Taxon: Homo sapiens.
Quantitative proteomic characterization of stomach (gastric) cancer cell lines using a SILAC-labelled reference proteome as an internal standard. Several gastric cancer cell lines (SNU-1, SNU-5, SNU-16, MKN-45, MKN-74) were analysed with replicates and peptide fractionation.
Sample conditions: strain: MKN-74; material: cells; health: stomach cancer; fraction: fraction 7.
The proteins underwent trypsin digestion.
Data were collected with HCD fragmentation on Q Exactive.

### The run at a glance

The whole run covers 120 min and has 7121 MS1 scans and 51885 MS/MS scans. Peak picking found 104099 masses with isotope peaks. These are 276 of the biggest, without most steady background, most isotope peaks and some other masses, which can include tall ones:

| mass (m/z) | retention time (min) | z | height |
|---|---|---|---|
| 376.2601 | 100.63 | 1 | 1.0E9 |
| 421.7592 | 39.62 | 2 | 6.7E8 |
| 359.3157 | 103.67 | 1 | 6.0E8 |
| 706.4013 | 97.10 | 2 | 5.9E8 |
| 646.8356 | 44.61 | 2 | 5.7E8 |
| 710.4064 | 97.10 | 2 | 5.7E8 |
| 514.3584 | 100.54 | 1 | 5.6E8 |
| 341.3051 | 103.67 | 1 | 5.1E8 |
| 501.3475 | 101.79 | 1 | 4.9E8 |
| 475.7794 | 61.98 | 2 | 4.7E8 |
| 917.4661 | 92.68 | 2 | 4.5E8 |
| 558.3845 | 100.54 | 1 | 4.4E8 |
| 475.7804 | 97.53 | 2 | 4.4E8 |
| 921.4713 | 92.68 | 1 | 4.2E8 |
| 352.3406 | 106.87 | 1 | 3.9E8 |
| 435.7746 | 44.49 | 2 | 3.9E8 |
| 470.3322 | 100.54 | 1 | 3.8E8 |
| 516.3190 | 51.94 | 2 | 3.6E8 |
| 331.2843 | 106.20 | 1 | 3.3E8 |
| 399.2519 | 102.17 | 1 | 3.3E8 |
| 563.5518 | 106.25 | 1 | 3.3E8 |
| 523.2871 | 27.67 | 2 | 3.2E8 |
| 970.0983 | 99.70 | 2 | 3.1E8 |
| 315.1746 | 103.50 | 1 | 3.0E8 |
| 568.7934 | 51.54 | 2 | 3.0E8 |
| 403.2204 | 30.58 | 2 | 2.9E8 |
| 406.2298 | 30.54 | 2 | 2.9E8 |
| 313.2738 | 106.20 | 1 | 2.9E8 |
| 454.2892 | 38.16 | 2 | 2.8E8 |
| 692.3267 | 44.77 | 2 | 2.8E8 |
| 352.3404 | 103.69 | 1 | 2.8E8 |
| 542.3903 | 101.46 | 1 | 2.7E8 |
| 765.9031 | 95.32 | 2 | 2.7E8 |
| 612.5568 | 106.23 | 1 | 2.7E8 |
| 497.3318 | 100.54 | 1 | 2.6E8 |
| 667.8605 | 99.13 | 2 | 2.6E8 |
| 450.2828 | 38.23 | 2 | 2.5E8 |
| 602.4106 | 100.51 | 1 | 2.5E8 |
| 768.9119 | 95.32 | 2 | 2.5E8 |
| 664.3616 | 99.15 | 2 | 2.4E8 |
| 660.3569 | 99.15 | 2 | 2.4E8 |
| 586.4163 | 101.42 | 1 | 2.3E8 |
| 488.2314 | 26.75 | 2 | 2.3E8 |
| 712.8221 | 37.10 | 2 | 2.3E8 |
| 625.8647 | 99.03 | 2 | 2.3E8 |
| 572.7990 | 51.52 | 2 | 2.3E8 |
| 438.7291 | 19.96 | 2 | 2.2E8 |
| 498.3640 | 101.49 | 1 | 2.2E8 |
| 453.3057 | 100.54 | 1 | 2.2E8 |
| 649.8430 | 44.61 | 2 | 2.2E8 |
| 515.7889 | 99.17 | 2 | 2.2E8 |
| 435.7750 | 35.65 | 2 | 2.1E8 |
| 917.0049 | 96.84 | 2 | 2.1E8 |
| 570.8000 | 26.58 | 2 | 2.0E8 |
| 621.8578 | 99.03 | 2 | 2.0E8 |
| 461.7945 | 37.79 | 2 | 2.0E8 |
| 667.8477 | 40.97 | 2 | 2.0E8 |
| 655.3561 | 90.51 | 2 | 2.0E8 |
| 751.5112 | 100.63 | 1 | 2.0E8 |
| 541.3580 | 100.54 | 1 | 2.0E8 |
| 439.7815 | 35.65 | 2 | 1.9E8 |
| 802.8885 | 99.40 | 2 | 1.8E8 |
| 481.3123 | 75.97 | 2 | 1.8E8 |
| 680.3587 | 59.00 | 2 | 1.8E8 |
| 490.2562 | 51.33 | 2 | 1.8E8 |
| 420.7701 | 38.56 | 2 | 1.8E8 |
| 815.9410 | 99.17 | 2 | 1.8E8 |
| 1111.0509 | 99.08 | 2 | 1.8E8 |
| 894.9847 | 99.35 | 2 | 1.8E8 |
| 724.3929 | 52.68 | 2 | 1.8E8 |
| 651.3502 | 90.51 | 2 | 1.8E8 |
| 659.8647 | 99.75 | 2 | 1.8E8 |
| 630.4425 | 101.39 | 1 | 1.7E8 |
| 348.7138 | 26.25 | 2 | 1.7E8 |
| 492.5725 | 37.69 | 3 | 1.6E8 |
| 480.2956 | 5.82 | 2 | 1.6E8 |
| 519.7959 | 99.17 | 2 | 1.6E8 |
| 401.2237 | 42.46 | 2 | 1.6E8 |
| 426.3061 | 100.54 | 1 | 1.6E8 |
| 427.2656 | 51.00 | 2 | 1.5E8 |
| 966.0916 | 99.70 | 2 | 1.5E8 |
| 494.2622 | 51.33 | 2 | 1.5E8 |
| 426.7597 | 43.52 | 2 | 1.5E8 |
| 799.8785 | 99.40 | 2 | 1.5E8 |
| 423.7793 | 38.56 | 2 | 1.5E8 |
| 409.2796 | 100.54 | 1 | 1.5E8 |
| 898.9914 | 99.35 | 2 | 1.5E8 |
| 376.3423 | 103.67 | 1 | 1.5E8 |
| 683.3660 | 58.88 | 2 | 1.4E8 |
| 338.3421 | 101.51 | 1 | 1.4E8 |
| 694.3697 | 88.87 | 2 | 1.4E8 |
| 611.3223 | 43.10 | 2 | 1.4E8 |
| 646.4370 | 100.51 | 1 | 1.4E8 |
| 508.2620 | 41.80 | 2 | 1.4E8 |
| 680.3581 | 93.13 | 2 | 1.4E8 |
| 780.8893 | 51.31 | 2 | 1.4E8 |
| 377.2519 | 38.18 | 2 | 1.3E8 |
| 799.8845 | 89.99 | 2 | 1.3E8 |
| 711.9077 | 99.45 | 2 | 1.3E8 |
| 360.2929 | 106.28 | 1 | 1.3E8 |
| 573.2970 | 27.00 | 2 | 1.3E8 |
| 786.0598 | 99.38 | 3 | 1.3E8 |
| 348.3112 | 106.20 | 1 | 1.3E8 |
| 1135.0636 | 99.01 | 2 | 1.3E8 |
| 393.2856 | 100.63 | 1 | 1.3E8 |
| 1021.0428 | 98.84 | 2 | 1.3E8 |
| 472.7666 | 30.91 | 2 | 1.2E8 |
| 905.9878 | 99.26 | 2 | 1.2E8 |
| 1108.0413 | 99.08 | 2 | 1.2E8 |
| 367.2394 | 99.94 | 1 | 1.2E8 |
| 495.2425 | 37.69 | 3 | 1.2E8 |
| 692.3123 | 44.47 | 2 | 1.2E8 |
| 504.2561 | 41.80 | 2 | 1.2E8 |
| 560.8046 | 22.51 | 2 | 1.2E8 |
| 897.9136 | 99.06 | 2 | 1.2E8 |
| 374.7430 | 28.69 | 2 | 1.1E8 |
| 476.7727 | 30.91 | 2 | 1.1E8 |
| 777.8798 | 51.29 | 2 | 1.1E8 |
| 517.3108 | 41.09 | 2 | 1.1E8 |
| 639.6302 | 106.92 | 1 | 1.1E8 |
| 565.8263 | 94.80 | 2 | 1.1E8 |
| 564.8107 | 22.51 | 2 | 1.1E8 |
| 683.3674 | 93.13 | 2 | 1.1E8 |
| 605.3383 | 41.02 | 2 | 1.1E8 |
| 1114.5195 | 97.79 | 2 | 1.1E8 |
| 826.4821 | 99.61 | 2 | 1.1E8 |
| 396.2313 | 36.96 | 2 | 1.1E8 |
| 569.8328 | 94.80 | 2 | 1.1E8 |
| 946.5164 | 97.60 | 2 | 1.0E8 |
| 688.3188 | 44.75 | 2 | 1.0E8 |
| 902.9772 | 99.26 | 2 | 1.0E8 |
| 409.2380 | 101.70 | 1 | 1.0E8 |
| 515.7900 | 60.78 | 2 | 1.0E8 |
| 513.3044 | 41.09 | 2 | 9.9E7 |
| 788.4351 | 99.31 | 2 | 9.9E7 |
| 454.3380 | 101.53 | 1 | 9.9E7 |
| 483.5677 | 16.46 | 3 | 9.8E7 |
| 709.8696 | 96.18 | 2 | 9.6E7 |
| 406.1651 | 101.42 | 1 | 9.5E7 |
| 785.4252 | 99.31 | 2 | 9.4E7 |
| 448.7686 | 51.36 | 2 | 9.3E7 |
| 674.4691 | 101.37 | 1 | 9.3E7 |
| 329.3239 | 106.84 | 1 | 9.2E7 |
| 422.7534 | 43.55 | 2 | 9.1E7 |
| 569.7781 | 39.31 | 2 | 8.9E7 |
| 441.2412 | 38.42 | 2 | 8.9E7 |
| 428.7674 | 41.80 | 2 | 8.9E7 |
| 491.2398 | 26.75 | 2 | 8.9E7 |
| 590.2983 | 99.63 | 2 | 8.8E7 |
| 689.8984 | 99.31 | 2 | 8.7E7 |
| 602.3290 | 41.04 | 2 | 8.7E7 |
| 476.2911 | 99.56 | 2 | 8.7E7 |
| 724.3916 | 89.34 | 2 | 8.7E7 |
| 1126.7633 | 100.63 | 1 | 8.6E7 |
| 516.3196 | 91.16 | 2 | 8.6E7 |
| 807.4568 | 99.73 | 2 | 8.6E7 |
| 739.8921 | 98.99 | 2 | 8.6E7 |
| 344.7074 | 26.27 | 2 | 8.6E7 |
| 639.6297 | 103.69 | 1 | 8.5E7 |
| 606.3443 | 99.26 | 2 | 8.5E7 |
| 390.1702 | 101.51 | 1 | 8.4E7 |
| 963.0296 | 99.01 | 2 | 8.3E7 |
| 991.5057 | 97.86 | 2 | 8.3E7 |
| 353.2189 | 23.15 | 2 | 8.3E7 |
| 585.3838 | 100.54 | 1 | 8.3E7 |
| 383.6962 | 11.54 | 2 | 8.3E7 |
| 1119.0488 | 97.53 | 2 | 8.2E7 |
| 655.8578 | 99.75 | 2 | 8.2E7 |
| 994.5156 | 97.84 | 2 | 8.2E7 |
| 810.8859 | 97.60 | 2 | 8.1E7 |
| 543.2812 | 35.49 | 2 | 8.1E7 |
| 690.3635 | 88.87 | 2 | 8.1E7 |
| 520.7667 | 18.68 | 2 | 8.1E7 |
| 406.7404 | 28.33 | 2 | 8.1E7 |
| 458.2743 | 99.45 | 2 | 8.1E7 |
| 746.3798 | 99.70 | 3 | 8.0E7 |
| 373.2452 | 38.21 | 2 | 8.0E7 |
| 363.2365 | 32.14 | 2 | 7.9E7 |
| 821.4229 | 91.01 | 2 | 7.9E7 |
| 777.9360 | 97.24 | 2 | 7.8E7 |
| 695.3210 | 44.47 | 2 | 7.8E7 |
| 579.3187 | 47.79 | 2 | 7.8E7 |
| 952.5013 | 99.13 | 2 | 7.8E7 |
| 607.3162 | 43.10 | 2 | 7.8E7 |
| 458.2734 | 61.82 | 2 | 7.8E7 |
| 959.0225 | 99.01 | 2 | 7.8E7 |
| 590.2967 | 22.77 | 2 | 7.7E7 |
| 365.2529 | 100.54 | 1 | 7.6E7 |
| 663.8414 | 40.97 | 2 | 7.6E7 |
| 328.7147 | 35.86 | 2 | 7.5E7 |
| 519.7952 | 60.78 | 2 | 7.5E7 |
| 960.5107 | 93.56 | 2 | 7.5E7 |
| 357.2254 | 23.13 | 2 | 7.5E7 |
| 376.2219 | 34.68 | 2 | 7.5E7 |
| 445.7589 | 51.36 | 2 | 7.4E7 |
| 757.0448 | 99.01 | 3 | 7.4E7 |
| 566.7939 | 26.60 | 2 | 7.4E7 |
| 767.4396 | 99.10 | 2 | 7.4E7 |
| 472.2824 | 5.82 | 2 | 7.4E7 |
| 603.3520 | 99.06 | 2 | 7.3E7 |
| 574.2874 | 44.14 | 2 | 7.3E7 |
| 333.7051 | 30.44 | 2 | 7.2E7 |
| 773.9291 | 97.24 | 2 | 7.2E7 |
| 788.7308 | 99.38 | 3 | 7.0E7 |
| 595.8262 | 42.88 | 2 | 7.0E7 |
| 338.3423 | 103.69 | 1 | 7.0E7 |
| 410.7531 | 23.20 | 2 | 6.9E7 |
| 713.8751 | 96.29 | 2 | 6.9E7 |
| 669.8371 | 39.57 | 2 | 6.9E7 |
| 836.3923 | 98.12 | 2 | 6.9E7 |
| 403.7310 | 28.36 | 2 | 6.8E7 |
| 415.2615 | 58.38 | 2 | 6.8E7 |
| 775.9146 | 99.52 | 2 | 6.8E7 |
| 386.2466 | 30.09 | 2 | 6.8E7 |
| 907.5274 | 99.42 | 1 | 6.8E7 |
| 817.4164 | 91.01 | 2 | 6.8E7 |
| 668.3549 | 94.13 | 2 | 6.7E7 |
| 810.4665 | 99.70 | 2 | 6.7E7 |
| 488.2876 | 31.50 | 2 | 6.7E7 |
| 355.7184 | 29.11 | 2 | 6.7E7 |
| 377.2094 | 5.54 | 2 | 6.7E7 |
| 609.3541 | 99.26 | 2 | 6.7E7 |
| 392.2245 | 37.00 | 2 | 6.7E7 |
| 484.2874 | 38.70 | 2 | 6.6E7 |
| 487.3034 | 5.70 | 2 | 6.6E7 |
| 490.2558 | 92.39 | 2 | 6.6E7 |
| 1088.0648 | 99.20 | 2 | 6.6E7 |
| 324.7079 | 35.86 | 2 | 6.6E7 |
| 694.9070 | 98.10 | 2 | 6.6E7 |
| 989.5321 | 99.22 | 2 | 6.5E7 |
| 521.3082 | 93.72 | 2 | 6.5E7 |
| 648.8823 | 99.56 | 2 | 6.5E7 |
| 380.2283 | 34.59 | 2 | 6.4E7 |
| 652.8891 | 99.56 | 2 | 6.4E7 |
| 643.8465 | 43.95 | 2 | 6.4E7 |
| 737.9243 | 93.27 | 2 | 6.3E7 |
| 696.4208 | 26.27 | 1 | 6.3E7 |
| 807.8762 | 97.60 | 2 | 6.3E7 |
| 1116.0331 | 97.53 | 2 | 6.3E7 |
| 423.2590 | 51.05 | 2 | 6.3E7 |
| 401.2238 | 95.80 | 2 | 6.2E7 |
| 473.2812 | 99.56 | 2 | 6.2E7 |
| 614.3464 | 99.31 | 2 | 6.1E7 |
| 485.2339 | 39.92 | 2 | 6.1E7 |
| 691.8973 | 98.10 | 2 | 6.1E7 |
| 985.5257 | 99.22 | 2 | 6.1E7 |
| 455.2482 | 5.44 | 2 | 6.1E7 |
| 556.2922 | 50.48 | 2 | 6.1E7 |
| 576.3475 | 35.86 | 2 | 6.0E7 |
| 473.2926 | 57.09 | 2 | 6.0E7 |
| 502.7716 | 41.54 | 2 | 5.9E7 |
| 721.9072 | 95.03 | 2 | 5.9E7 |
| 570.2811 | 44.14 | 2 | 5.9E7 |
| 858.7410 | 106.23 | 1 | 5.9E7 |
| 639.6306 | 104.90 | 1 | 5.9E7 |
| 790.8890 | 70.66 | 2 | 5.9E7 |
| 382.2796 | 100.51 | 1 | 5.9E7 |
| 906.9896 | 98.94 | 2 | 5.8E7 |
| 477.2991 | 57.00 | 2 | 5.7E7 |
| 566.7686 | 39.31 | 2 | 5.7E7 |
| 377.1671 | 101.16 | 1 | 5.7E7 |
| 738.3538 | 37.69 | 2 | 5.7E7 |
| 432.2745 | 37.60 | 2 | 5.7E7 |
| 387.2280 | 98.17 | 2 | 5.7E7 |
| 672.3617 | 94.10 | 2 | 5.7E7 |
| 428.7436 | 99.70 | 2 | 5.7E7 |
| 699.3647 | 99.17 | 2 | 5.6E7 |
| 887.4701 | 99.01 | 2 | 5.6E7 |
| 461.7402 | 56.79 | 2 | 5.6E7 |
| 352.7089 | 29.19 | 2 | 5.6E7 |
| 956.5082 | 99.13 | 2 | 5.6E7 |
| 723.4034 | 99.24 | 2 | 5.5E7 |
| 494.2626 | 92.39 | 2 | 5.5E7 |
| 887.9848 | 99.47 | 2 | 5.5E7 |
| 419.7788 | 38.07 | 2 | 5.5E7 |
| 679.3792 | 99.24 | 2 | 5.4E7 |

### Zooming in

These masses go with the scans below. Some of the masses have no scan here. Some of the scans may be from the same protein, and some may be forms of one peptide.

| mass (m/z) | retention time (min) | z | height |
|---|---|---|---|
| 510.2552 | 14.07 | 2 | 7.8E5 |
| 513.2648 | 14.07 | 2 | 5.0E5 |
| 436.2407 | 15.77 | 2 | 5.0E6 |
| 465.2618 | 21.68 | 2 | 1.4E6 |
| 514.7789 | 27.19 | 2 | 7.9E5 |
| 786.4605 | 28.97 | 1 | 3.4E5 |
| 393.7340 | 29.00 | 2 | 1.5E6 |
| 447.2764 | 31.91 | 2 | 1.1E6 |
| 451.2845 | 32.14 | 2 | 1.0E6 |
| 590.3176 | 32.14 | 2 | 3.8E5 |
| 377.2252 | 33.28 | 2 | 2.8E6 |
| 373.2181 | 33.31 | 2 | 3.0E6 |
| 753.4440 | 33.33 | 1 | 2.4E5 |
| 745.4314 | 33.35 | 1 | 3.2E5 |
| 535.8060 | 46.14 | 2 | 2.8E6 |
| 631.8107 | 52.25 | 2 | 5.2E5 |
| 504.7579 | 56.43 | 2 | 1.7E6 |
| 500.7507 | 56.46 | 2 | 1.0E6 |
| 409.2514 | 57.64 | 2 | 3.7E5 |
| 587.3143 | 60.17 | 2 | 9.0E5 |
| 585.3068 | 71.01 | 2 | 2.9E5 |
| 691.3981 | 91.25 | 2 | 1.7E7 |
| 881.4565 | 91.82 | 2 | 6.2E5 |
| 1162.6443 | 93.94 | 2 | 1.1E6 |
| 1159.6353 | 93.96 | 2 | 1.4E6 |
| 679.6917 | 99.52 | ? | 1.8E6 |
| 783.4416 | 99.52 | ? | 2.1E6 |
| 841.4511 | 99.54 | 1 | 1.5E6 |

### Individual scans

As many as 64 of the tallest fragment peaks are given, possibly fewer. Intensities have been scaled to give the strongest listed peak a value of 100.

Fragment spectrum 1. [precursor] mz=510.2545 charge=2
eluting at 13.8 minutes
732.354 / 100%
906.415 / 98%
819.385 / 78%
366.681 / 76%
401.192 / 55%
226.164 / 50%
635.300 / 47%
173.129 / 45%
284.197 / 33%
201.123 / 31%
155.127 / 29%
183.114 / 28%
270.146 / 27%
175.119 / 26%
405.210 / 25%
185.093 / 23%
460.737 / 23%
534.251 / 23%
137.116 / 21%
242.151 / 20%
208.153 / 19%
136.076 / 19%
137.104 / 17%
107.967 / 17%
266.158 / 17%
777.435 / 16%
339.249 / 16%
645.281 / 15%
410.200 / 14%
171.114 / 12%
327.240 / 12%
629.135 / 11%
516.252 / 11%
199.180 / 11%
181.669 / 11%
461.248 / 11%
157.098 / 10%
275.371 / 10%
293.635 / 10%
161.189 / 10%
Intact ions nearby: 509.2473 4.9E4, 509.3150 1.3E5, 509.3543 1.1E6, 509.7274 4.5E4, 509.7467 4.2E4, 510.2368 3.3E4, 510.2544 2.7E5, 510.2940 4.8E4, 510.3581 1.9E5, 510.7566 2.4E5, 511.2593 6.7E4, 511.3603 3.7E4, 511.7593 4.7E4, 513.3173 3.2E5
What each peak is: y1 at 175.119, y3 at 405.210, y4 at 534.251, y5 at 635.300, y6 at 732.354, y6^2 at 366.681, y7 at 819.385, y7^2 at 410.200, y8 at 906.415, b2 at 201.123, y7-H2O^2 at 401.192, b2-H2O at 183.114, b3-H2O at 270.146, a2 at 173.129, int SP-CO at 157.098, int SP at 185.093
Ranking:
#1 ISSPTETER	almost certain

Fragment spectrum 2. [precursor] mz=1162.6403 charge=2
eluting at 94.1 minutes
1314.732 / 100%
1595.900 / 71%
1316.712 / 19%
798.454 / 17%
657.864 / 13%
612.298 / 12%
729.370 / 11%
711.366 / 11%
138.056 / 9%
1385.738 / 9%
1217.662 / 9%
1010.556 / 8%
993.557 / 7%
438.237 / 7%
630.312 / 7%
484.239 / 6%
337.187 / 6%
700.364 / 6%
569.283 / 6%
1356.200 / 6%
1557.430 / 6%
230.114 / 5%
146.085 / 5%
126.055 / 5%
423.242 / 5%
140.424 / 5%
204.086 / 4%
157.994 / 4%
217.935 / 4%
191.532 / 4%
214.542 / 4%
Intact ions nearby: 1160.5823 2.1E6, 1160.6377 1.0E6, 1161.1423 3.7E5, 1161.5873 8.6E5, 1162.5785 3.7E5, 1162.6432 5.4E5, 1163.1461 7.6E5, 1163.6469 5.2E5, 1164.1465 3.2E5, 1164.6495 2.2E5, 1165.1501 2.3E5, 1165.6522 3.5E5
What each peak is: y8 at 798.454, y13 at 1217.662, y14 at 1314.732, y14^2 at 657.864, y15 at 1385.738, y17 at 1595.900, b6 at 630.312, b7 at 729.370, b10 at 1010.556, b5-H2O at 484.239, b6-H2O at 612.298, b7-H2O at 711.366, int TQ at 230.114, int PAPA at 337.187
Ranking:
#1 EGTLTQVPLAPPPPGAPPSPAPAR(+6.02)	highly likely

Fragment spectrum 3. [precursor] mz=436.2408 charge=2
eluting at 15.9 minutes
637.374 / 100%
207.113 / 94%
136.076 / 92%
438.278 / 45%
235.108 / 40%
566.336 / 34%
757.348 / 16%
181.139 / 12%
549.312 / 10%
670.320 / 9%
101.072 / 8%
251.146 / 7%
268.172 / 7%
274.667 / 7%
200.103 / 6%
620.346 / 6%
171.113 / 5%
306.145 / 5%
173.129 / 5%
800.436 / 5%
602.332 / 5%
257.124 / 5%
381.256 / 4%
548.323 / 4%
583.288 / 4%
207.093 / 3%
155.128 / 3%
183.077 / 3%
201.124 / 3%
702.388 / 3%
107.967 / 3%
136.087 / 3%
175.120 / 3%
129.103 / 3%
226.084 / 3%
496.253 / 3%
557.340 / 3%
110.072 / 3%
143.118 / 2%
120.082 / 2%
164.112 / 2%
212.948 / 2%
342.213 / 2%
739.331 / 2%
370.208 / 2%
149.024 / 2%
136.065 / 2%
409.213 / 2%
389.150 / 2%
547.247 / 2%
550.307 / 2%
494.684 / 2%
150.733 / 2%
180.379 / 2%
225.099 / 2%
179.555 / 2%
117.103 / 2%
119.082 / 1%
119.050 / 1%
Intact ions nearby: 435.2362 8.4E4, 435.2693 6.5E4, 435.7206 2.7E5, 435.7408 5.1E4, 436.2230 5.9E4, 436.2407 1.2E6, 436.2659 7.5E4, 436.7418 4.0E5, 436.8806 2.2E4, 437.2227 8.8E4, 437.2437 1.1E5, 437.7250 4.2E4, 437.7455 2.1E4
What each peak is: y1 at 181.139, y2 at 268.172, y3 at 381.256, y4 at 438.278, y5 at 566.336, y6 at 637.374, y7 at 800.436, b2 at 235.108, b3 at 306.145, y1-NH3 at 164.112, y2-NH3 at 251.146, y5-H2O at 548.323, y5-NH3 at 549.312, y5-H2O^2 at 274.667, y6-NH3 at 620.346, a2 at 207.113, int GI-CO at 143.118, int GI at 171.113, int IS-CO at 173.129, int AQ at 200.103, int IS at 201.124, int AQG at 257.124, int AQGI at 370.208, Imm-Q at 101.072, Imm-Y at 136.076
Ranking:
#1 AYAQGISR(+6.02)	almost certain

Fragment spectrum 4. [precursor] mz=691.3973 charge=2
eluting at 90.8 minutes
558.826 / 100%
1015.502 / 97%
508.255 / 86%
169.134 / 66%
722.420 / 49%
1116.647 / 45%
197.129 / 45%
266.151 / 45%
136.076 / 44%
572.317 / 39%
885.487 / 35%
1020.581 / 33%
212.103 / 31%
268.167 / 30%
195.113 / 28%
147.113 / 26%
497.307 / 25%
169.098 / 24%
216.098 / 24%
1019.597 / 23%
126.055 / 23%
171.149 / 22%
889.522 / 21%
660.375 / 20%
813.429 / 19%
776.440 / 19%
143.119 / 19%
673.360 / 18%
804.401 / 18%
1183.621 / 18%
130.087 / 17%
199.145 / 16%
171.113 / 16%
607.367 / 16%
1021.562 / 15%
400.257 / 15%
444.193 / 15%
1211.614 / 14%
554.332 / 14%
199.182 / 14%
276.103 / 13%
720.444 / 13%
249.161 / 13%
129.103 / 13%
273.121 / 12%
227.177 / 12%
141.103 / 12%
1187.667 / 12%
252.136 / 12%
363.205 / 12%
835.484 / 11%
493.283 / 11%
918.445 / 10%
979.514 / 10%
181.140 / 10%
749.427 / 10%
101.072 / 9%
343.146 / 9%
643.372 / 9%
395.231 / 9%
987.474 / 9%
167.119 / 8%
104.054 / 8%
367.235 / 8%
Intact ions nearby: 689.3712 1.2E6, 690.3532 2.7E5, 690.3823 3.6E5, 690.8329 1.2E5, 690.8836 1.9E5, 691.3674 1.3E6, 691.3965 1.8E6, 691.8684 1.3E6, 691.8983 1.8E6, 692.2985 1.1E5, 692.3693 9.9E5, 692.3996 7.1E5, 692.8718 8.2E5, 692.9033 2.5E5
What each peak is: y1 at 147.113, y4 at 400.257, y5 at 497.307, y6 at 554.332, y8 at 722.420, y11 at 1019.597, y12 at 1116.647, y12^2 at 558.826, b2 at 195.113, b3 at 266.151, b4 at 363.205, b7 at 660.375, b10 at 885.487, y1-H2O at 129.103, y1-NH3 at 130.087, a2 at 167.119, int GPP at 252.136, int PPSL at 395.231
Ranking:
#1 PPAPPSLPAGPPGVK	almost certain

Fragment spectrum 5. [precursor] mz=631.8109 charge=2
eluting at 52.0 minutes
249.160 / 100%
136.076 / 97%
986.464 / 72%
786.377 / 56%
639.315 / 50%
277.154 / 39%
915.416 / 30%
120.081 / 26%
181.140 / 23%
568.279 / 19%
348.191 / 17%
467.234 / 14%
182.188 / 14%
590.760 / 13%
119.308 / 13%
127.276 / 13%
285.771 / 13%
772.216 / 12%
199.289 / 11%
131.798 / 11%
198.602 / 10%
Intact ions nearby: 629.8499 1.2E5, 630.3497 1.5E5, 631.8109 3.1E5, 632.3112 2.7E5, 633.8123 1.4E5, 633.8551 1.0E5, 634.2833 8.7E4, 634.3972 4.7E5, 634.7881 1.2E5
What each peak is: y1 at 181.140, y4 at 467.234, y5 at 568.279, y6 at 639.315, y7 at 786.377, y8 at 915.416, y9 at 986.464, b2 at 277.154, b3 at 348.191, a2 at 249.160, Imm-F at 120.081, Imm-Y at 136.076
Ranking:
#1 YLAEFATGNDR(+6.02)	almost certain

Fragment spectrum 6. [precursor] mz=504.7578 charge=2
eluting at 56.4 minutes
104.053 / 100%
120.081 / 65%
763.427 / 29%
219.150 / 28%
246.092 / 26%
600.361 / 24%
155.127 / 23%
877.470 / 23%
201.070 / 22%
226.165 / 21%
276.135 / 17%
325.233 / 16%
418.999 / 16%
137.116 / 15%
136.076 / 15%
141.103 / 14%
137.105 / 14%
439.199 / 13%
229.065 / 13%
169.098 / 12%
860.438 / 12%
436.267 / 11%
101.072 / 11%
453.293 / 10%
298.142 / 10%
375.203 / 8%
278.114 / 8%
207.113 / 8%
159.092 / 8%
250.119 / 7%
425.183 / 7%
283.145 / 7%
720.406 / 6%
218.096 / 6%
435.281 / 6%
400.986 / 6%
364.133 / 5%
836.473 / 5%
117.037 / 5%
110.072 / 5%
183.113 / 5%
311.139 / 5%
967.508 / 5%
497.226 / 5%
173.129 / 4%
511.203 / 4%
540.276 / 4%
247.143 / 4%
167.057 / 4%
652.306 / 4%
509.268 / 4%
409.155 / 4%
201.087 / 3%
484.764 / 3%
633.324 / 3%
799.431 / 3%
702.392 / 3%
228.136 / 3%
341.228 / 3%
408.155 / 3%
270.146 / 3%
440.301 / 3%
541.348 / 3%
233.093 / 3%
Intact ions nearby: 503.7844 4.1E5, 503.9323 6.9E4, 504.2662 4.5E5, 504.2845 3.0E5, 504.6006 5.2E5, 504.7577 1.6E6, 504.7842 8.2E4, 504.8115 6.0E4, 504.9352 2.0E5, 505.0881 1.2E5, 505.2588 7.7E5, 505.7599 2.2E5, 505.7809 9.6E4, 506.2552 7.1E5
What each peak is: y1 at 155.127, y2 at 226.165, y3 at 325.233, y4 at 453.293, y5 at 600.361, y6 at 763.427, y7 at 877.470, b2 at 246.092, b3 at 409.155, y1-H2O at 137.116, y4-H2O at 435.281, y4-NH3 at 436.267, y7-NH3 at 860.438, b2-NH3 at 229.065, a2 at 218.096, int QV at 228.136, int NY-CO at 250.119, int FQ at 276.135, int NY at 278.114, int YF-CO at 283.145, int YF at 311.139, int FQV at 375.203, int NYF at 425.183, int YFQ at 439.199, Imm-Q at 101.072, Imm-M at 104.053, Imm-F at 120.081, Imm-Y at 136.076
Ranking:
#1 MNYFQVAK(+8.01)	almost certain

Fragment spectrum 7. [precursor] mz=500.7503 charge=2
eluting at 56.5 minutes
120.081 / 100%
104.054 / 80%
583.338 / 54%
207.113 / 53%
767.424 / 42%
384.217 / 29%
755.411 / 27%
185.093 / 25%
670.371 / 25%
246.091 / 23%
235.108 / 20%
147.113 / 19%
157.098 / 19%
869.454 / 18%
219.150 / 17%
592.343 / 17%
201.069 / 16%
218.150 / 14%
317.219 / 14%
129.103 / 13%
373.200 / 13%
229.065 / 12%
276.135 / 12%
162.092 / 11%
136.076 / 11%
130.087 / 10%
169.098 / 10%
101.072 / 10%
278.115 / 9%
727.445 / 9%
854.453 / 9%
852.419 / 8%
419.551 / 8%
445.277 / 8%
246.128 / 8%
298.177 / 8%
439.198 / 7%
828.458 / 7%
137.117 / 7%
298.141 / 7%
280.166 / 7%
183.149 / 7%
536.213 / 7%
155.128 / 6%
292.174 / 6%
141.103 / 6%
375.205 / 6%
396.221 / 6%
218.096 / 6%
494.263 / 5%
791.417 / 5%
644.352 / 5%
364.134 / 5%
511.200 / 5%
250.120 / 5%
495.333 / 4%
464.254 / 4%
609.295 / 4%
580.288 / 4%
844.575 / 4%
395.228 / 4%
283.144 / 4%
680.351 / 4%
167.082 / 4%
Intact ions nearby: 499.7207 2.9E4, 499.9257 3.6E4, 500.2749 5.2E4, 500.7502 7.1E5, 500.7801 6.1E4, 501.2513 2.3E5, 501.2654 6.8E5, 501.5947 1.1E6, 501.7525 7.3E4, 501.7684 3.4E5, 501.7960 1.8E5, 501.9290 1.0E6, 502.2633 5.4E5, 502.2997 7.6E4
Against scan 6, this peptide measures about 8.01 Da lighter. Shared peaks include that scan's b2. Shifted by that mass: scan 6's y1 to 147.113, y2 to 218.150, y3 to 317.219, y4 to 445.277, y5 to 592.343.
What each peak is: y1 at 147.113, y2 at 218.150, y3 at 317.219, y4 at 445.277, y5 at 592.343, y6 at 755.411, y7 at 869.454, b2 at 246.091, y1-H2O at 129.103, y1-NH3 at 130.087, y7-NH3 at 852.419, b2-NH3 at 229.065, a2 at 218.096, int FQV at 375.205, int YFQ at 439.198, Imm-Q at 101.072, Imm-M at 104.054, Imm-F at 120.081, Imm-Y at 136.076
Ranking:
#1 MNYFQVAK	almost certain

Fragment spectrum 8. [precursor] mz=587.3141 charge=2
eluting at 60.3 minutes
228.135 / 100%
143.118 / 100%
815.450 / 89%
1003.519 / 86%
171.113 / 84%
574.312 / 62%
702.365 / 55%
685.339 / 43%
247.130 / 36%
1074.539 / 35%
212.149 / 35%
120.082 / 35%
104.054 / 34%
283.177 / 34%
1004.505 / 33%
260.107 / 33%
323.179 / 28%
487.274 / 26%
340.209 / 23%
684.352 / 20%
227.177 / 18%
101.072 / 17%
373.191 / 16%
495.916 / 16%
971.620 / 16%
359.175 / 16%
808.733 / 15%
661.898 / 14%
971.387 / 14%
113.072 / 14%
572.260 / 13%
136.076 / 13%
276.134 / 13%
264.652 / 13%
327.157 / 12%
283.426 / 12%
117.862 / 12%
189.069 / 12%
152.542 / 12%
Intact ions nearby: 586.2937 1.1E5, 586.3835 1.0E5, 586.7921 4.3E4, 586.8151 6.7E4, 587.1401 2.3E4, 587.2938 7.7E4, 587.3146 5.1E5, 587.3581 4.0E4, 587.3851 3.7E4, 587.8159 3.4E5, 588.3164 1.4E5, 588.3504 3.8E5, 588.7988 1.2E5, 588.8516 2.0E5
What each peak is: y2 at 212.149, y3 at 340.209, y4 at 487.274, y5 at 574.312, y6 at 702.365, y7 at 815.450, y9 at 1003.519, y10 at 1074.539, b2 at 171.113, b3 at 228.135, b4 at 359.175, y3-NH3 at 323.179, y6-H2O at 684.352, y6-NH3 at 685.339, a2 at 143.118, int GM at 189.069, int AGM at 260.107, int FQ at 276.134, int MLQ at 373.191, Imm-Q at 101.072, Imm-M at 104.054, Imm-F at 120.082
Ranking:
#1 VAGMLQSFQGK(+8.01)	almost certain

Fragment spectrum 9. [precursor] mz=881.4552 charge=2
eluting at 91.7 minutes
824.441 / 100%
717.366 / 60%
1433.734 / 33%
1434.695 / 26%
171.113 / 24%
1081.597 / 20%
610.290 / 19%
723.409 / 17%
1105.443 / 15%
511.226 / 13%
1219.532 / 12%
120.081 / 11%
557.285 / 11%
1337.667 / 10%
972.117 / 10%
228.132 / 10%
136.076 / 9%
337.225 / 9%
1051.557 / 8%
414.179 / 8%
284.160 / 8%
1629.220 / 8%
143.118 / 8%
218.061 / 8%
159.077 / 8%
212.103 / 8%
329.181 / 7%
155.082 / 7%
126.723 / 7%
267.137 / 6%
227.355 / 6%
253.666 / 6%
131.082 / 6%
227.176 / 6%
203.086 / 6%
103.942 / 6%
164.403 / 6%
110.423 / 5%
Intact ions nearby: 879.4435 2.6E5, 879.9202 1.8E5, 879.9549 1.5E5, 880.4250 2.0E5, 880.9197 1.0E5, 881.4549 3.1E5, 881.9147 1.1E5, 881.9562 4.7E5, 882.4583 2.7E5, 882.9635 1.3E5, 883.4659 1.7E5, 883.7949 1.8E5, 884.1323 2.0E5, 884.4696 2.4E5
What each peak is: y5 at 557.285, y8 at 824.441, y11 at 1051.557, y17 at 1433.734, y17^2 at 717.366, b2 at 171.113, b3 at 228.132, b4 at 329.181, a2 at 143.118, int GT-CO at 131.082, int PG at 155.082, int GT at 159.077, int AM at 203.086, int PGG at 212.103
Ranking:
#1 AVGTPGGGGGGAVPGISAMSR(+6.02)	highly likely

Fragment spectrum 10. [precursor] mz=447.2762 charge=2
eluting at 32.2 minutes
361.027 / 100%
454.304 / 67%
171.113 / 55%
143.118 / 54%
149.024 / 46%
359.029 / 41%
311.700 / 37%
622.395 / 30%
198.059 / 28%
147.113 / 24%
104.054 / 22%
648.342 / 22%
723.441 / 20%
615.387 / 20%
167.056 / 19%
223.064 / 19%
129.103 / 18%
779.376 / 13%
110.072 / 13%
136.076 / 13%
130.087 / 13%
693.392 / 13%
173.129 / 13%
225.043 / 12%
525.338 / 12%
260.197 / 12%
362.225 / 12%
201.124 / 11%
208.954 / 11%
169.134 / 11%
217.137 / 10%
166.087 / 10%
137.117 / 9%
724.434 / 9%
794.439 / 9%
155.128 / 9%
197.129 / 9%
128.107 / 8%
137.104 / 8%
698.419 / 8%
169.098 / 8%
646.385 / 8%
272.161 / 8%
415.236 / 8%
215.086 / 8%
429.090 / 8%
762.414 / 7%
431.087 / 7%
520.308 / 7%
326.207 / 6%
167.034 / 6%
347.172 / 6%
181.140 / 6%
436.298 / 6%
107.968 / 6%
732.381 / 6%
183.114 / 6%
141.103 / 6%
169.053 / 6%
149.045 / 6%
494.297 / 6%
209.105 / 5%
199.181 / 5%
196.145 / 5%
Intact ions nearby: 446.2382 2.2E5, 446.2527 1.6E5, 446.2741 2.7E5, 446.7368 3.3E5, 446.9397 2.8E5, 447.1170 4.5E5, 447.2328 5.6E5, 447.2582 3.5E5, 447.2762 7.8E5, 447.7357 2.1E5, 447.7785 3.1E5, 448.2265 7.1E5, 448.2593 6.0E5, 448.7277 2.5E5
What each peak is: y1 at 147.113, y2 at 260.197, y4 at 454.304, y5 at 525.338, y6 at 622.395, y6^2 at 311.700, y7 at 723.441, y7^2 at 362.225, b2 at 171.113, b3 at 272.161, y1-H2O at 129.103, y1-NH3 at 130.087, a2 at 143.118
Ranking:
#1 AVTPAPPIK	almost certain

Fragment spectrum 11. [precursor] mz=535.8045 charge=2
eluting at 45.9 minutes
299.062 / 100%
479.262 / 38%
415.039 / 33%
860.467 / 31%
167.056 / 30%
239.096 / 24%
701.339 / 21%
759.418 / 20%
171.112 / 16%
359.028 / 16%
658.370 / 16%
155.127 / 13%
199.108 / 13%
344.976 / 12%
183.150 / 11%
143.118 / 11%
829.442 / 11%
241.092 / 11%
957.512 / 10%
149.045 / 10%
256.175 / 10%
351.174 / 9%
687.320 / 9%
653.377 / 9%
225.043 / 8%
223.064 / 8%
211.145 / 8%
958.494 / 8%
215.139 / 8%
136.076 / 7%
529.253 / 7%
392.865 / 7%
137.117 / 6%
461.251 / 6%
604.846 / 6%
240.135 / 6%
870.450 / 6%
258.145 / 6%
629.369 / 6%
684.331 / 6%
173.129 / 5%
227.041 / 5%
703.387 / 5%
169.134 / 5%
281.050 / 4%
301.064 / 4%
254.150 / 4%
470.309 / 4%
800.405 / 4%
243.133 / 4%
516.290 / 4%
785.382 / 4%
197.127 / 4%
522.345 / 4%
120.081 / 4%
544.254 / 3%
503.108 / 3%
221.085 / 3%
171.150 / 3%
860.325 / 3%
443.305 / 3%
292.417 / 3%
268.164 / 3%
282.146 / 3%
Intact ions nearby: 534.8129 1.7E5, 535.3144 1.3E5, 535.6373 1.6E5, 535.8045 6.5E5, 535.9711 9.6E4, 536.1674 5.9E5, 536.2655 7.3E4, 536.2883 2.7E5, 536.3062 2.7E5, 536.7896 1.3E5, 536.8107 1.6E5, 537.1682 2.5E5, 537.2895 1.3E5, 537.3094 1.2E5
What each peak is: y1 at 155.127, y2 at 256.175, y4 at 470.309, y6 at 658.370, y7 at 759.418, y8 at 860.467, y9 at 957.512, y9^2 at 479.262, b2 at 211.145, y1-H2O at 137.117, a2 at 183.150
Ranking:
#1 LPTTGMTITK(+8.01)	almost certain

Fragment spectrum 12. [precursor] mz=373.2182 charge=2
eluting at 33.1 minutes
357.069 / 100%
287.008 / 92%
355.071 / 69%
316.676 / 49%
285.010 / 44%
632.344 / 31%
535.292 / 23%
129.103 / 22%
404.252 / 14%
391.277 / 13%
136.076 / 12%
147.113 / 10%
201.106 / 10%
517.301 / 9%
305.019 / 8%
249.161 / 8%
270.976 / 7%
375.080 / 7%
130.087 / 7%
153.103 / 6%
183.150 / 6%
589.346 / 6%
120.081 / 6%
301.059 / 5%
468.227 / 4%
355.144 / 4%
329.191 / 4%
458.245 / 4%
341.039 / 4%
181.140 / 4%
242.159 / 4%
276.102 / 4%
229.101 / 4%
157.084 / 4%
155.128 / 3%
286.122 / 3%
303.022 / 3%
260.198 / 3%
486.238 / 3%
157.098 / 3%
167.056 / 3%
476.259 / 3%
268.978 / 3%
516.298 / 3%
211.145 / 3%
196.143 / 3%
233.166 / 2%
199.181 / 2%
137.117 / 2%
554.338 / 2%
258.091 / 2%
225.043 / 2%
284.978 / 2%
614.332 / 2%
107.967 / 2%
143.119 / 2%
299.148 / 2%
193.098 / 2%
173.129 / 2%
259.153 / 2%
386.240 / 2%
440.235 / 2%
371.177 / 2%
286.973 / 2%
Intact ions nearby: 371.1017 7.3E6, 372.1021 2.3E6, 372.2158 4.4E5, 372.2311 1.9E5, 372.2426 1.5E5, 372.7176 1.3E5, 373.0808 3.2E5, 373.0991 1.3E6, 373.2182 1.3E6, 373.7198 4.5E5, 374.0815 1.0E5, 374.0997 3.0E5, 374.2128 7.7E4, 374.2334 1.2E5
What each peak is: y1 at 147.113, y2 at 260.198, y4 at 404.252, y5 at 535.292, y6 at 632.344, y6^2 at 316.676, b2 at 211.145, b5 at 486.238, y1-H2O at 129.103, y1-NH3 at 130.087, y4-H2O at 386.240, y6-H2O at 614.332, b5-H2O at 468.227, a2 at 183.150, a5 at 458.245, int MGS-H2O at 258.091, int MGS at 276.102, int PMG at 286.122
Ranking:
#1 LPMGSIK	highly likely

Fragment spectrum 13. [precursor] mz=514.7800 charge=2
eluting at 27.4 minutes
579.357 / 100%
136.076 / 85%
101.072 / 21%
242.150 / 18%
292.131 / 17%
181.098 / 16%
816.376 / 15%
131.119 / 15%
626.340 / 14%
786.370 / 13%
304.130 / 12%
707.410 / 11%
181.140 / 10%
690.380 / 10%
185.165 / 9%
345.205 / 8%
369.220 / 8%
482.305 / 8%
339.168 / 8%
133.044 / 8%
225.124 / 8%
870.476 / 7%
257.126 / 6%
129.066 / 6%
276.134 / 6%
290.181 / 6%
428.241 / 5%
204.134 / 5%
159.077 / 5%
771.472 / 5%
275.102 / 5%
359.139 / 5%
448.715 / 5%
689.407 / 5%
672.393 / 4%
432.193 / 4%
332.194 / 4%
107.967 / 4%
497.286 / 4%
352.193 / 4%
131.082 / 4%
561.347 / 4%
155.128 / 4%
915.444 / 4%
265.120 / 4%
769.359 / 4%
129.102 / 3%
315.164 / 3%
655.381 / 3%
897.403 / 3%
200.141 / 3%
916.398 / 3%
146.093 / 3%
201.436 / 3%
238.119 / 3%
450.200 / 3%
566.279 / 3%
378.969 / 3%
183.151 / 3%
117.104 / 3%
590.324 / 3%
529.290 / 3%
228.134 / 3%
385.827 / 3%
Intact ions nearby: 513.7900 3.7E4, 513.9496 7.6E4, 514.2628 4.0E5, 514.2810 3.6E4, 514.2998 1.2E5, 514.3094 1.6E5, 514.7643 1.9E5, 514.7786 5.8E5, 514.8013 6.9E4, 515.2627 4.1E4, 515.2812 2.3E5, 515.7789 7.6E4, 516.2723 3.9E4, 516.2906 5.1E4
What each peak is: y1 at 181.140, y3 at 369.220, y4 at 482.305, y5 at 579.357, y5^2 at 290.181, y6 at 707.410, y7 at 870.476, b2 at 159.077, b4 at 450.200, y3-NH3 at 352.193, y5-H2O at 561.347, y6-H2O at 689.407, y6-H2O^2 at 345.205, b3-H2O at 304.130, b4-H2O at 432.193, a2 at 131.082, int TY at 265.120, int YQ at 292.131, Imm-Q at 101.072, Imm-Y at 136.076
Ranking:
#1 GTYQPLSTR(+6.02)	almost certain

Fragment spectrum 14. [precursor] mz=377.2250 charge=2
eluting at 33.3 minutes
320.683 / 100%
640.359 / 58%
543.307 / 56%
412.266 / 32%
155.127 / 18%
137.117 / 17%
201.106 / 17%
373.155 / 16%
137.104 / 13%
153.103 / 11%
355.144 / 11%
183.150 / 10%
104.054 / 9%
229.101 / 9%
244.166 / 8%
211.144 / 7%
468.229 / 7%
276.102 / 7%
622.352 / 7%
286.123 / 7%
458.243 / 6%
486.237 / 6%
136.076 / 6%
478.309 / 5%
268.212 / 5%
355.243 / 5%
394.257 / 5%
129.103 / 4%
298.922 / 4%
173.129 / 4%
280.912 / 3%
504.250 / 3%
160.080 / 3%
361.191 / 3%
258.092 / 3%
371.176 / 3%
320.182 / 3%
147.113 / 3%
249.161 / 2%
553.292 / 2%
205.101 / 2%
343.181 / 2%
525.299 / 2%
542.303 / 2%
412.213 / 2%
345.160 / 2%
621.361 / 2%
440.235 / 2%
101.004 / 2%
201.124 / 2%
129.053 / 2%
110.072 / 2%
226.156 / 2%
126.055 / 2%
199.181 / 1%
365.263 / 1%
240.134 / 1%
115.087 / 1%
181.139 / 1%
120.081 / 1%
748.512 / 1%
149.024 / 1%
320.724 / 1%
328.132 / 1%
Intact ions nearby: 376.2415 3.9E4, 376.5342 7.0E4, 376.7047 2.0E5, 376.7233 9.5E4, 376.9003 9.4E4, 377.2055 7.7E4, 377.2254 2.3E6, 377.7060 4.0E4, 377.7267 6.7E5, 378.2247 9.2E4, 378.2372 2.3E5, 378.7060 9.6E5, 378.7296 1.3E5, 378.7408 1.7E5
Relative to scan 12, this peptide measures about 8.01 Da heavier. The peaks in common include that scan's b2 and b5. Moved by the same mass: that scan's y1 to 155.127, y2 to 268.212, y4 to 412.266, y5 to 543.307, y6 to 640.359.
What each peak is: y1 at 155.127, y2 at 268.212, y3 at 355.243, y4 at 412.266, y5 at 543.307, y6 at 640.359, y6^2 at 320.683, b2 at 211.144, b5 at 486.237, y1-H2O at 137.117, y4-H2O at 394.257, y5-H2O at 525.299, y6-H2O at 622.352, b5-H2O at 468.229, a2 at 183.150, a5 at 458.243, int SI-CO at 173.129, int PM-CO at 201.106, int SI at 201.124, int PM at 229.101, int MGS-H2O at 258.092, int MGS at 276.102, int PMG at 286.123, int PMGS at 373.155, Imm-M at 104.054
Ranking:
#1 LPMGSIK(+8.01)	almost certain

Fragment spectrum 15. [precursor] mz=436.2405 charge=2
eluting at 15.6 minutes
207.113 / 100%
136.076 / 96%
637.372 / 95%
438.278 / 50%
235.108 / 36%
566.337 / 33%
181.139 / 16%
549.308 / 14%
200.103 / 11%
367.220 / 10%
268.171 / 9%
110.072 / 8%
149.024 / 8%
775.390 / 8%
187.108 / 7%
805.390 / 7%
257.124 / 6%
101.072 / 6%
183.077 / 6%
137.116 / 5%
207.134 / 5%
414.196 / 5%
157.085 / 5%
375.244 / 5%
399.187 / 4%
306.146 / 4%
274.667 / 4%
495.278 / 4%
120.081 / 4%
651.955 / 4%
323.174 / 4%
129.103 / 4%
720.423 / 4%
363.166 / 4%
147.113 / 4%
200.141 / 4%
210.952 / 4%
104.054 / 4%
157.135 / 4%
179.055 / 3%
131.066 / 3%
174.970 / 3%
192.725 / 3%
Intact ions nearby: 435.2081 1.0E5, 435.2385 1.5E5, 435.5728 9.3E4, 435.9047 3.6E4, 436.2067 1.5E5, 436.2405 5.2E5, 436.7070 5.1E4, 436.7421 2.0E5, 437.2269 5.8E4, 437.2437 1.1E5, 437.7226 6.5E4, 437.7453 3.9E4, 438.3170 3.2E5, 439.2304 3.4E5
Same precursor as scan 3 and at about the same time. Recurring here: that scan's b2, b3, y1, y2, y4, y5 and y6.
What each peak is: y1 at 181.139, y2 at 268.171, y4 at 438.278, y5 at 566.337, y6 at 637.372, b2 at 235.108, b3 at 306.146, y5-NH3 at 549.308, y5-H2O^2 at 274.667, a2 at 207.113, int AQ at 200.103, int AQG at 257.124, int YAQ at 363.166, Imm-Q at 101.072, Imm-Y at 136.076
Ranking:
#1 AYAQGISR(+6.02)	almost certain

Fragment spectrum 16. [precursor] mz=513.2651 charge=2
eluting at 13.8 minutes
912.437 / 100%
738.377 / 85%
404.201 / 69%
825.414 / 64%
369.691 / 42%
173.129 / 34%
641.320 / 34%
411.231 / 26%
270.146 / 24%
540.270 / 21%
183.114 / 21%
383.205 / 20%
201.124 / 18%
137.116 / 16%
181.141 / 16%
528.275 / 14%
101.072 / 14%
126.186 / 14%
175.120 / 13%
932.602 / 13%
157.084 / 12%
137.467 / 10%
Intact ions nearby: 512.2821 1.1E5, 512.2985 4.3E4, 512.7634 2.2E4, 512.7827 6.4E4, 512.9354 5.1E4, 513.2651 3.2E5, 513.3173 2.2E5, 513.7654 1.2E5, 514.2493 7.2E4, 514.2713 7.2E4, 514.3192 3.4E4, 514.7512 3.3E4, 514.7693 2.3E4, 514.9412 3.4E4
Against scan 1, the neutral mass is about 6.02 Da heavier. Shared peaks include that scan's b2. Moved by the same mass: scan 1's y1 to 181.141, y3 to 411.231, y4 to 540.270, y5 to 641.320, y6 to 738.377.
What each peak is: y1 at 181.141, y3 at 411.231, y4 at 540.270, y5 at 641.320, y6 at 738.377, y6^2 at 369.691, y7 at 825.414, y8 at 912.437, b2 at 201.124, y7-H2O^2 at 404.201, b2-H2O at 183.114, b3-H2O at 270.146, a2 at 173.129
Ranking:
#1 ISSPTETER(+6.02)	almost certain

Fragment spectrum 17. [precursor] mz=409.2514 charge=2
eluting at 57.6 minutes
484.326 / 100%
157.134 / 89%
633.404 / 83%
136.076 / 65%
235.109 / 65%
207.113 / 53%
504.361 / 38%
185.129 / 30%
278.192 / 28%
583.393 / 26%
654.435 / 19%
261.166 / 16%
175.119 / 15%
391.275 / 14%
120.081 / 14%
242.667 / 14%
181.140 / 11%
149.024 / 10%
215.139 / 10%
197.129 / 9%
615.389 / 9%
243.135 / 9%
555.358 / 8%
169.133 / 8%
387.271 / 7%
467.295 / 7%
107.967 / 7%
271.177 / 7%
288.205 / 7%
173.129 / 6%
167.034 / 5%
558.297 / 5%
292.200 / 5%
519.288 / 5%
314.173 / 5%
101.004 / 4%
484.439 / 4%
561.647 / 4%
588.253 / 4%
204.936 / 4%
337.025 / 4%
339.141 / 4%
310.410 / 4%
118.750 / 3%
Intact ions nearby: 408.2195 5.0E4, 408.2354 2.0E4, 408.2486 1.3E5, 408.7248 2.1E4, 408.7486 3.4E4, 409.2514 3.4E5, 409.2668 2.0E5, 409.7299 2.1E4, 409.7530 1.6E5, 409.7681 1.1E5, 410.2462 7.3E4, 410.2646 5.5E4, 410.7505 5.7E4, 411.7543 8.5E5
What each peak is: y1 at 175.119, y2 at 288.205, y3 at 387.271, y4 at 484.326, y4^2 at 242.667, y5 at 583.393, y5^2 at 292.200, y6 at 654.435, b2 at 235.109, y2-NH3 at 271.177, y4-NH3 at 467.295, a2 at 207.113, int VP-CO at 169.133, int VP at 197.129, Imm-Y at 136.076
Ranking:
#1 YAVPVLR	almost certain

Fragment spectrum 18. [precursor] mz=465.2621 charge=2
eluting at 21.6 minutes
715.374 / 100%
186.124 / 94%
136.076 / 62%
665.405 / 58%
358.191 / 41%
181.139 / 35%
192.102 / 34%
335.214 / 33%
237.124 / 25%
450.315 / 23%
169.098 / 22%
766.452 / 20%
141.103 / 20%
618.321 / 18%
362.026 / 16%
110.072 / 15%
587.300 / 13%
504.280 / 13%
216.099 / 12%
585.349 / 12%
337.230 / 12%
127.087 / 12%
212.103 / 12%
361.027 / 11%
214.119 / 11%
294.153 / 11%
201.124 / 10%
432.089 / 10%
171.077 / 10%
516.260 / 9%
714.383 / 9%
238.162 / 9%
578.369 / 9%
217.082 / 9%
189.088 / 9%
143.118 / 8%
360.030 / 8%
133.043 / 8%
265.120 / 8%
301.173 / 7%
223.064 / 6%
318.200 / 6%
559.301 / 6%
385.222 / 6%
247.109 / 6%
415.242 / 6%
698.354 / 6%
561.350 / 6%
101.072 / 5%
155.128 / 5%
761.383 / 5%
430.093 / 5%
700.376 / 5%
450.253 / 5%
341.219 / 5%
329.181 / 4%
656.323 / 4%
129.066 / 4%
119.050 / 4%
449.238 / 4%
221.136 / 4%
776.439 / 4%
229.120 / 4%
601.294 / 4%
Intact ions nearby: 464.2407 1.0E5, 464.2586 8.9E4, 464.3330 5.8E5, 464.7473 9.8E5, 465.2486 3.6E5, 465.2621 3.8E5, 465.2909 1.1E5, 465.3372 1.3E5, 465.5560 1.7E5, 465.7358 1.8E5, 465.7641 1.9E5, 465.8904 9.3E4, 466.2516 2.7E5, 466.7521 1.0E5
What each peak is: y1 at 181.139, y2 at 238.162, y3 at 337.230, y4 at 450.315, y5 at 578.369, y6 at 665.405, y7 at 766.452, b2 at 265.120, y2-NH3 at 221.136, y5-NH3 at 561.350, b2-H2O at 247.109, a2 at 237.124, int SQI at 329.181, int QIV at 341.219, Imm-Q at 101.072, Imm-Y at 136.076
Ranking:
#1 YTSQIVGR(+6.02)	almost certain

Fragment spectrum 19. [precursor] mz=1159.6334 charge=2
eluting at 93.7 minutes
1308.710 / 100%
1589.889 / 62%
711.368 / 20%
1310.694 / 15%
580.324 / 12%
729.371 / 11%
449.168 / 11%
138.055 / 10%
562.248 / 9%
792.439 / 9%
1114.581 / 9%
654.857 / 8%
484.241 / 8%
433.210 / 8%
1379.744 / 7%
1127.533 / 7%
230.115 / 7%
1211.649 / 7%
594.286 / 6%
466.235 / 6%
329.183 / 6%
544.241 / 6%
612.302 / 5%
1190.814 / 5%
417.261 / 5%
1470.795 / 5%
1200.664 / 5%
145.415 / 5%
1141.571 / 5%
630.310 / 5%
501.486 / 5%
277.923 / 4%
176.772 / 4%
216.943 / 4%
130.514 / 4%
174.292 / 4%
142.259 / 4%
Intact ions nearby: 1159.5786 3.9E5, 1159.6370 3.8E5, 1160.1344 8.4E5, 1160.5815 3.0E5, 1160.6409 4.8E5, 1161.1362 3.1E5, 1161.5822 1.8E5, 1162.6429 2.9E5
Compared with scan 2, the neutral mass is about 6.01 Da lighter. The peaks in common include scan 2's b6 and b7. Moved by the same mass, divided by the ion's charge: that scan's y8 to 792.439, y13 to 1211.649, y14 to 1308.710, y14^2 to 654.857, y15 to 1379.744.
What each peak is: y8 at 792.439, y12 at 1114.581, y13 at 1211.649, y14 at 1308.710, y14^2 at 654.857, y15 at 1379.744, y17 at 1589.889, b6 at 630.310, b7 at 729.371, y6-H2O at 580.324, b5-H2O at 484.241, b6-H2O at 612.302, b7-H2O at 711.368, int TQ at 230.115, int TQV at 329.183
Ranking:
#1 EGTLTQVPLAPPPPGAPPSPAPAR	highly likely

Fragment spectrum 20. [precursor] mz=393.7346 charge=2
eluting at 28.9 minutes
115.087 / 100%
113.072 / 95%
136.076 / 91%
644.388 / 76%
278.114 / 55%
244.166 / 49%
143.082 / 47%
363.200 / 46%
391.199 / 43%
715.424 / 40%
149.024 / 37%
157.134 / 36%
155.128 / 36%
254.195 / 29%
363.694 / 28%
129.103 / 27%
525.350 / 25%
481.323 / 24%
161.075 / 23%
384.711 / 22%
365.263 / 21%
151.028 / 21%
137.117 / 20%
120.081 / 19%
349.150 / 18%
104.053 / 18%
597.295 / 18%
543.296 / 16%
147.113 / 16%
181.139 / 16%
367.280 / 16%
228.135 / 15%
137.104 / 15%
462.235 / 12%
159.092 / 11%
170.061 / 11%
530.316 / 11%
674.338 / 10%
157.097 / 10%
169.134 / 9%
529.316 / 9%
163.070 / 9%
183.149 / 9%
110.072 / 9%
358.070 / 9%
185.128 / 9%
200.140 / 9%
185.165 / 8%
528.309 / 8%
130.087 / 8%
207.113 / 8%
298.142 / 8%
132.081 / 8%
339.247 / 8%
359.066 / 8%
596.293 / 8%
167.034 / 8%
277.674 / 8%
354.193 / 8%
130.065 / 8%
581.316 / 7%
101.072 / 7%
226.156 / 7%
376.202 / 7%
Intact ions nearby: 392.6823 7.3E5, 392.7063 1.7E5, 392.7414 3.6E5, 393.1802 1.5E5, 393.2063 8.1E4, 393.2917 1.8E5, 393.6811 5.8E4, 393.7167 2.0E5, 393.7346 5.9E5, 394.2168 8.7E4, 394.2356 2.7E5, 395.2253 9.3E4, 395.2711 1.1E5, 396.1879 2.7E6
What each peak is: y1 at 155.128, y2 at 254.195, y3 at 367.280, y4 at 481.323, y5 at 644.388, y6 at 715.424, b2 at 143.082, y1-H2O at 137.117, a2 at 115.087, int AYN at 349.150, int YNL at 391.199, int AYNL at 462.235, Imm-Y at 136.076
Ranking:
#1 AAYNLVK(+8.01)	almost certain

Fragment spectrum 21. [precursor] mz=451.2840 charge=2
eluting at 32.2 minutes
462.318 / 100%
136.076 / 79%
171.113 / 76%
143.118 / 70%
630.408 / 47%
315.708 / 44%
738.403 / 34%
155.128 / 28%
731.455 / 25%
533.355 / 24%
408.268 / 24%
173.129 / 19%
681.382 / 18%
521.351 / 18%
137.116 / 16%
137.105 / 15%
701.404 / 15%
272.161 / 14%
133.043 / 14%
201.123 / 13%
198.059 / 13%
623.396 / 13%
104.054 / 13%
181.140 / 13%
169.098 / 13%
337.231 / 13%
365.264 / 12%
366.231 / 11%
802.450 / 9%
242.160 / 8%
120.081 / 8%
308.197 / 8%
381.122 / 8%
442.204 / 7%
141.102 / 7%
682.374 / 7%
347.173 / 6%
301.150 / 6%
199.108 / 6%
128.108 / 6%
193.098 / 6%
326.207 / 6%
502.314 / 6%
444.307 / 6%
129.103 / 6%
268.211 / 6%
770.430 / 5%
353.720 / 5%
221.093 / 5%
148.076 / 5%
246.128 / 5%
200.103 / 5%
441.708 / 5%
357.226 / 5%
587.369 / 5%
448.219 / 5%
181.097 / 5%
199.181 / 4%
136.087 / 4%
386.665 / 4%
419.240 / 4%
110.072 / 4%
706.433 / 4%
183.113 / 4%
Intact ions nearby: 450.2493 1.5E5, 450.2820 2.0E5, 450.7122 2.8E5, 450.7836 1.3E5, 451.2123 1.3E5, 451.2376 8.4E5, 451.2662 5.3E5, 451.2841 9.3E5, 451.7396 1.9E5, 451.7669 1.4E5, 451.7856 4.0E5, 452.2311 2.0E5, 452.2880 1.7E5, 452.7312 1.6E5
Relative to scan 10, the neutral mass is about 8.02 Da heavier. Shared peaks include that scan's b2 and b3. Moved by the same mass: that scan's y1 to 155.128, y2 to 268.211, y4 to 462.318, y5 to 533.355, y6 to 630.408.
What each peak is: y1 at 155.128, y2 at 268.211, y3 at 365.264, y4 at 462.318, y5 at 533.355, y6 at 630.408, y6^2 at 315.708, y7 at 731.455, y7^2 at 366.231, b2 at 171.113, b3 at 272.161, y1-H2O at 137.116, y4-H2O at 444.307, y7-H2O^2 at 357.226, a2 at 143.118, int PA-CO at 141.102, int PA at 169.098, int VT-CO at 173.129, int TP-H2O at 181.097, int VT-H2O at 183.113, int TP at 199.108, int VT at 201.123, int PPI at 308.197
Ranking:
#1 AVTPAPPIK(+8.01)	almost certain

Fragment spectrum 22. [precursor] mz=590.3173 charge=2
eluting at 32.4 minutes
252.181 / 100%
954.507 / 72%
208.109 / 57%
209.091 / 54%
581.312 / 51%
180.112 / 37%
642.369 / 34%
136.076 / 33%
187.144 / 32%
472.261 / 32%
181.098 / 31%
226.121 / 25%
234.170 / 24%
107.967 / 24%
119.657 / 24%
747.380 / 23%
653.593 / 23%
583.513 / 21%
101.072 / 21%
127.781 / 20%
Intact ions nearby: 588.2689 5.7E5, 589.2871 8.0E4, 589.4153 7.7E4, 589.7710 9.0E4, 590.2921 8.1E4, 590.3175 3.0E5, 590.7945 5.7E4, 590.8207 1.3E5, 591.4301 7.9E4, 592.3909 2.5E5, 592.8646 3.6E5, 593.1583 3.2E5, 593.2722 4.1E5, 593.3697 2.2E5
What each peak is: y2 at 252.181, y4 at 472.261, y6 at 642.369, y9 at 954.507, b2 at 226.121, y2-H2O at 234.170, b2-H2O at 208.109, b2-NH3 at 209.091, b8-H2O at 747.380, a1 at 101.072, prec-H2O^2 at 581.312, Imm-Y at 136.076
Ranking:
#1 QPPSQGLGYPK(+8.01)	more likely than not

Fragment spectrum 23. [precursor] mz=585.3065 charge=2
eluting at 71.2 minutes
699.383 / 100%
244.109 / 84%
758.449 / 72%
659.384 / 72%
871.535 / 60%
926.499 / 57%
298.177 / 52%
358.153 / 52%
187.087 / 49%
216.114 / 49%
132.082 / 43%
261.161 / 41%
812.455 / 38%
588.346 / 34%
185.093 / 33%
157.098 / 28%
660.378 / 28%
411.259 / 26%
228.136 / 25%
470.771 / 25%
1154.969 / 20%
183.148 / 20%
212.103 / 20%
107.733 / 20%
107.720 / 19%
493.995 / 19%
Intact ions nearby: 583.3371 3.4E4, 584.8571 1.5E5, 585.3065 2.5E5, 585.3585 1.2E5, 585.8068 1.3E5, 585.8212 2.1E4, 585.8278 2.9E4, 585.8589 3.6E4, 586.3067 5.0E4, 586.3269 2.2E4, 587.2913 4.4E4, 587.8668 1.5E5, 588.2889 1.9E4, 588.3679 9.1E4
What each peak is: y6 at 699.383, y7 at 812.455, y8 at 926.499, b2 at 244.109, b3 at 358.153, a2 at 216.114
Ranking:
#1 GWNILTNSEK(+8.01)	about even

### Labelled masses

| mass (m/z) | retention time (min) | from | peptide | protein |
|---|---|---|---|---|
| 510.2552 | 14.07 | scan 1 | ISSPTETER | S100A11 |
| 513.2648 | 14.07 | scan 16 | ISSPTETER(+6.02) | S100A11 |
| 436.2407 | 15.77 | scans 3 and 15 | AYAQGISR(+6.02) | CS |
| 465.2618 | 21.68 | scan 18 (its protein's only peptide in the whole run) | YTSQIVGR(+6.02) | COPS3 (rests on one peptide) |
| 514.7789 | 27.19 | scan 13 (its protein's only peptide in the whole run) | GTYQPLSTR(+6.02) | WDR46 (rests on one peptide) |
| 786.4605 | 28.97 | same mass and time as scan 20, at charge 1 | AAYNLVK(+8.01) | PFKM |
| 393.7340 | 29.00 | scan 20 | AAYNLVK(+8.01) | PFKM |
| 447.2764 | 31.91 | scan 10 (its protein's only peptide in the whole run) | AVTPAPPIK | NDUFA7 (rests on one peptide) |
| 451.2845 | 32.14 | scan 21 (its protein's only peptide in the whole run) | AVTPAPPIK(+8.01) | NDUFA7 (rests on one peptide) |
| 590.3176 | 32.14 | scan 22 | QPPSQGLGYPK(+8.01) (uncertain) | PRRC2A, if the peptide is right |
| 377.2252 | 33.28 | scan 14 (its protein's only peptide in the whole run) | LPMGSIK(+8.01) | UBFD1 (rests on one peptide) |
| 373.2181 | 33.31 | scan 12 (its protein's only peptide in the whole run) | LPMGSIK | UBFD1 (rests on one peptide) |
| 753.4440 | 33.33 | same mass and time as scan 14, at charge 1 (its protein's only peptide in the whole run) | LPMGSIK(+8.01) | UBFD1 (rests on one peptide) |
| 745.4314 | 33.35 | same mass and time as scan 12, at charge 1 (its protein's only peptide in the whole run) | LPMGSIK | UBFD1 (rests on one peptide) |
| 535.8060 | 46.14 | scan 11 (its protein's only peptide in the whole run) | LPTTGMTITK(+8.01) | ARHGEF7 (rests on one peptide) |
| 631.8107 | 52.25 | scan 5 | YLAEFATGNDR(+6.02) | YWHAE |
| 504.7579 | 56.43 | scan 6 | MNYFQVAK(+8.01) | USP7 |
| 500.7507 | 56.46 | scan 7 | MNYFQVAK | USP7 |
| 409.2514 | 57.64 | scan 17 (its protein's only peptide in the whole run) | YAVPVLR | PDIA5 (rests on one peptide) |
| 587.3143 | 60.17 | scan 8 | VAGMLQSFQGK(+8.01) | NDUFS1 |
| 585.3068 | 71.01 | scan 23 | GWNILTNSEK(+8.01) (uncertain) | NDUFS1, if the peptide is right |
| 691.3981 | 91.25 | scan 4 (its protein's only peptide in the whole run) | PPAPPSLPAGPPGVK | SF3A2 (rests on one peptide) |
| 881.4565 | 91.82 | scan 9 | AVGTPGGGGGGAVPGISAMSR(+6.02) | PRRC2A |
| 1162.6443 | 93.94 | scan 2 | EGTLTQVPLAPPPPGAPPSPAPAR(+6.02) | PRRC2A |
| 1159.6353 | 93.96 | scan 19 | EGTLTQVPLAPPPPGAPPSPAPAR | PRRC2A |
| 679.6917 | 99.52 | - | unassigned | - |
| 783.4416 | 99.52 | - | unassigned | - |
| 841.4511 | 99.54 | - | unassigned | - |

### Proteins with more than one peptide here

- Scans 2, 9 and 19: 2 peptides of Protein PRRC2A (PRRC2A, P48634). These scans cover residues 1129-1152 and 1350-1370 of its 2157 residues. Scan 22 may belong here too.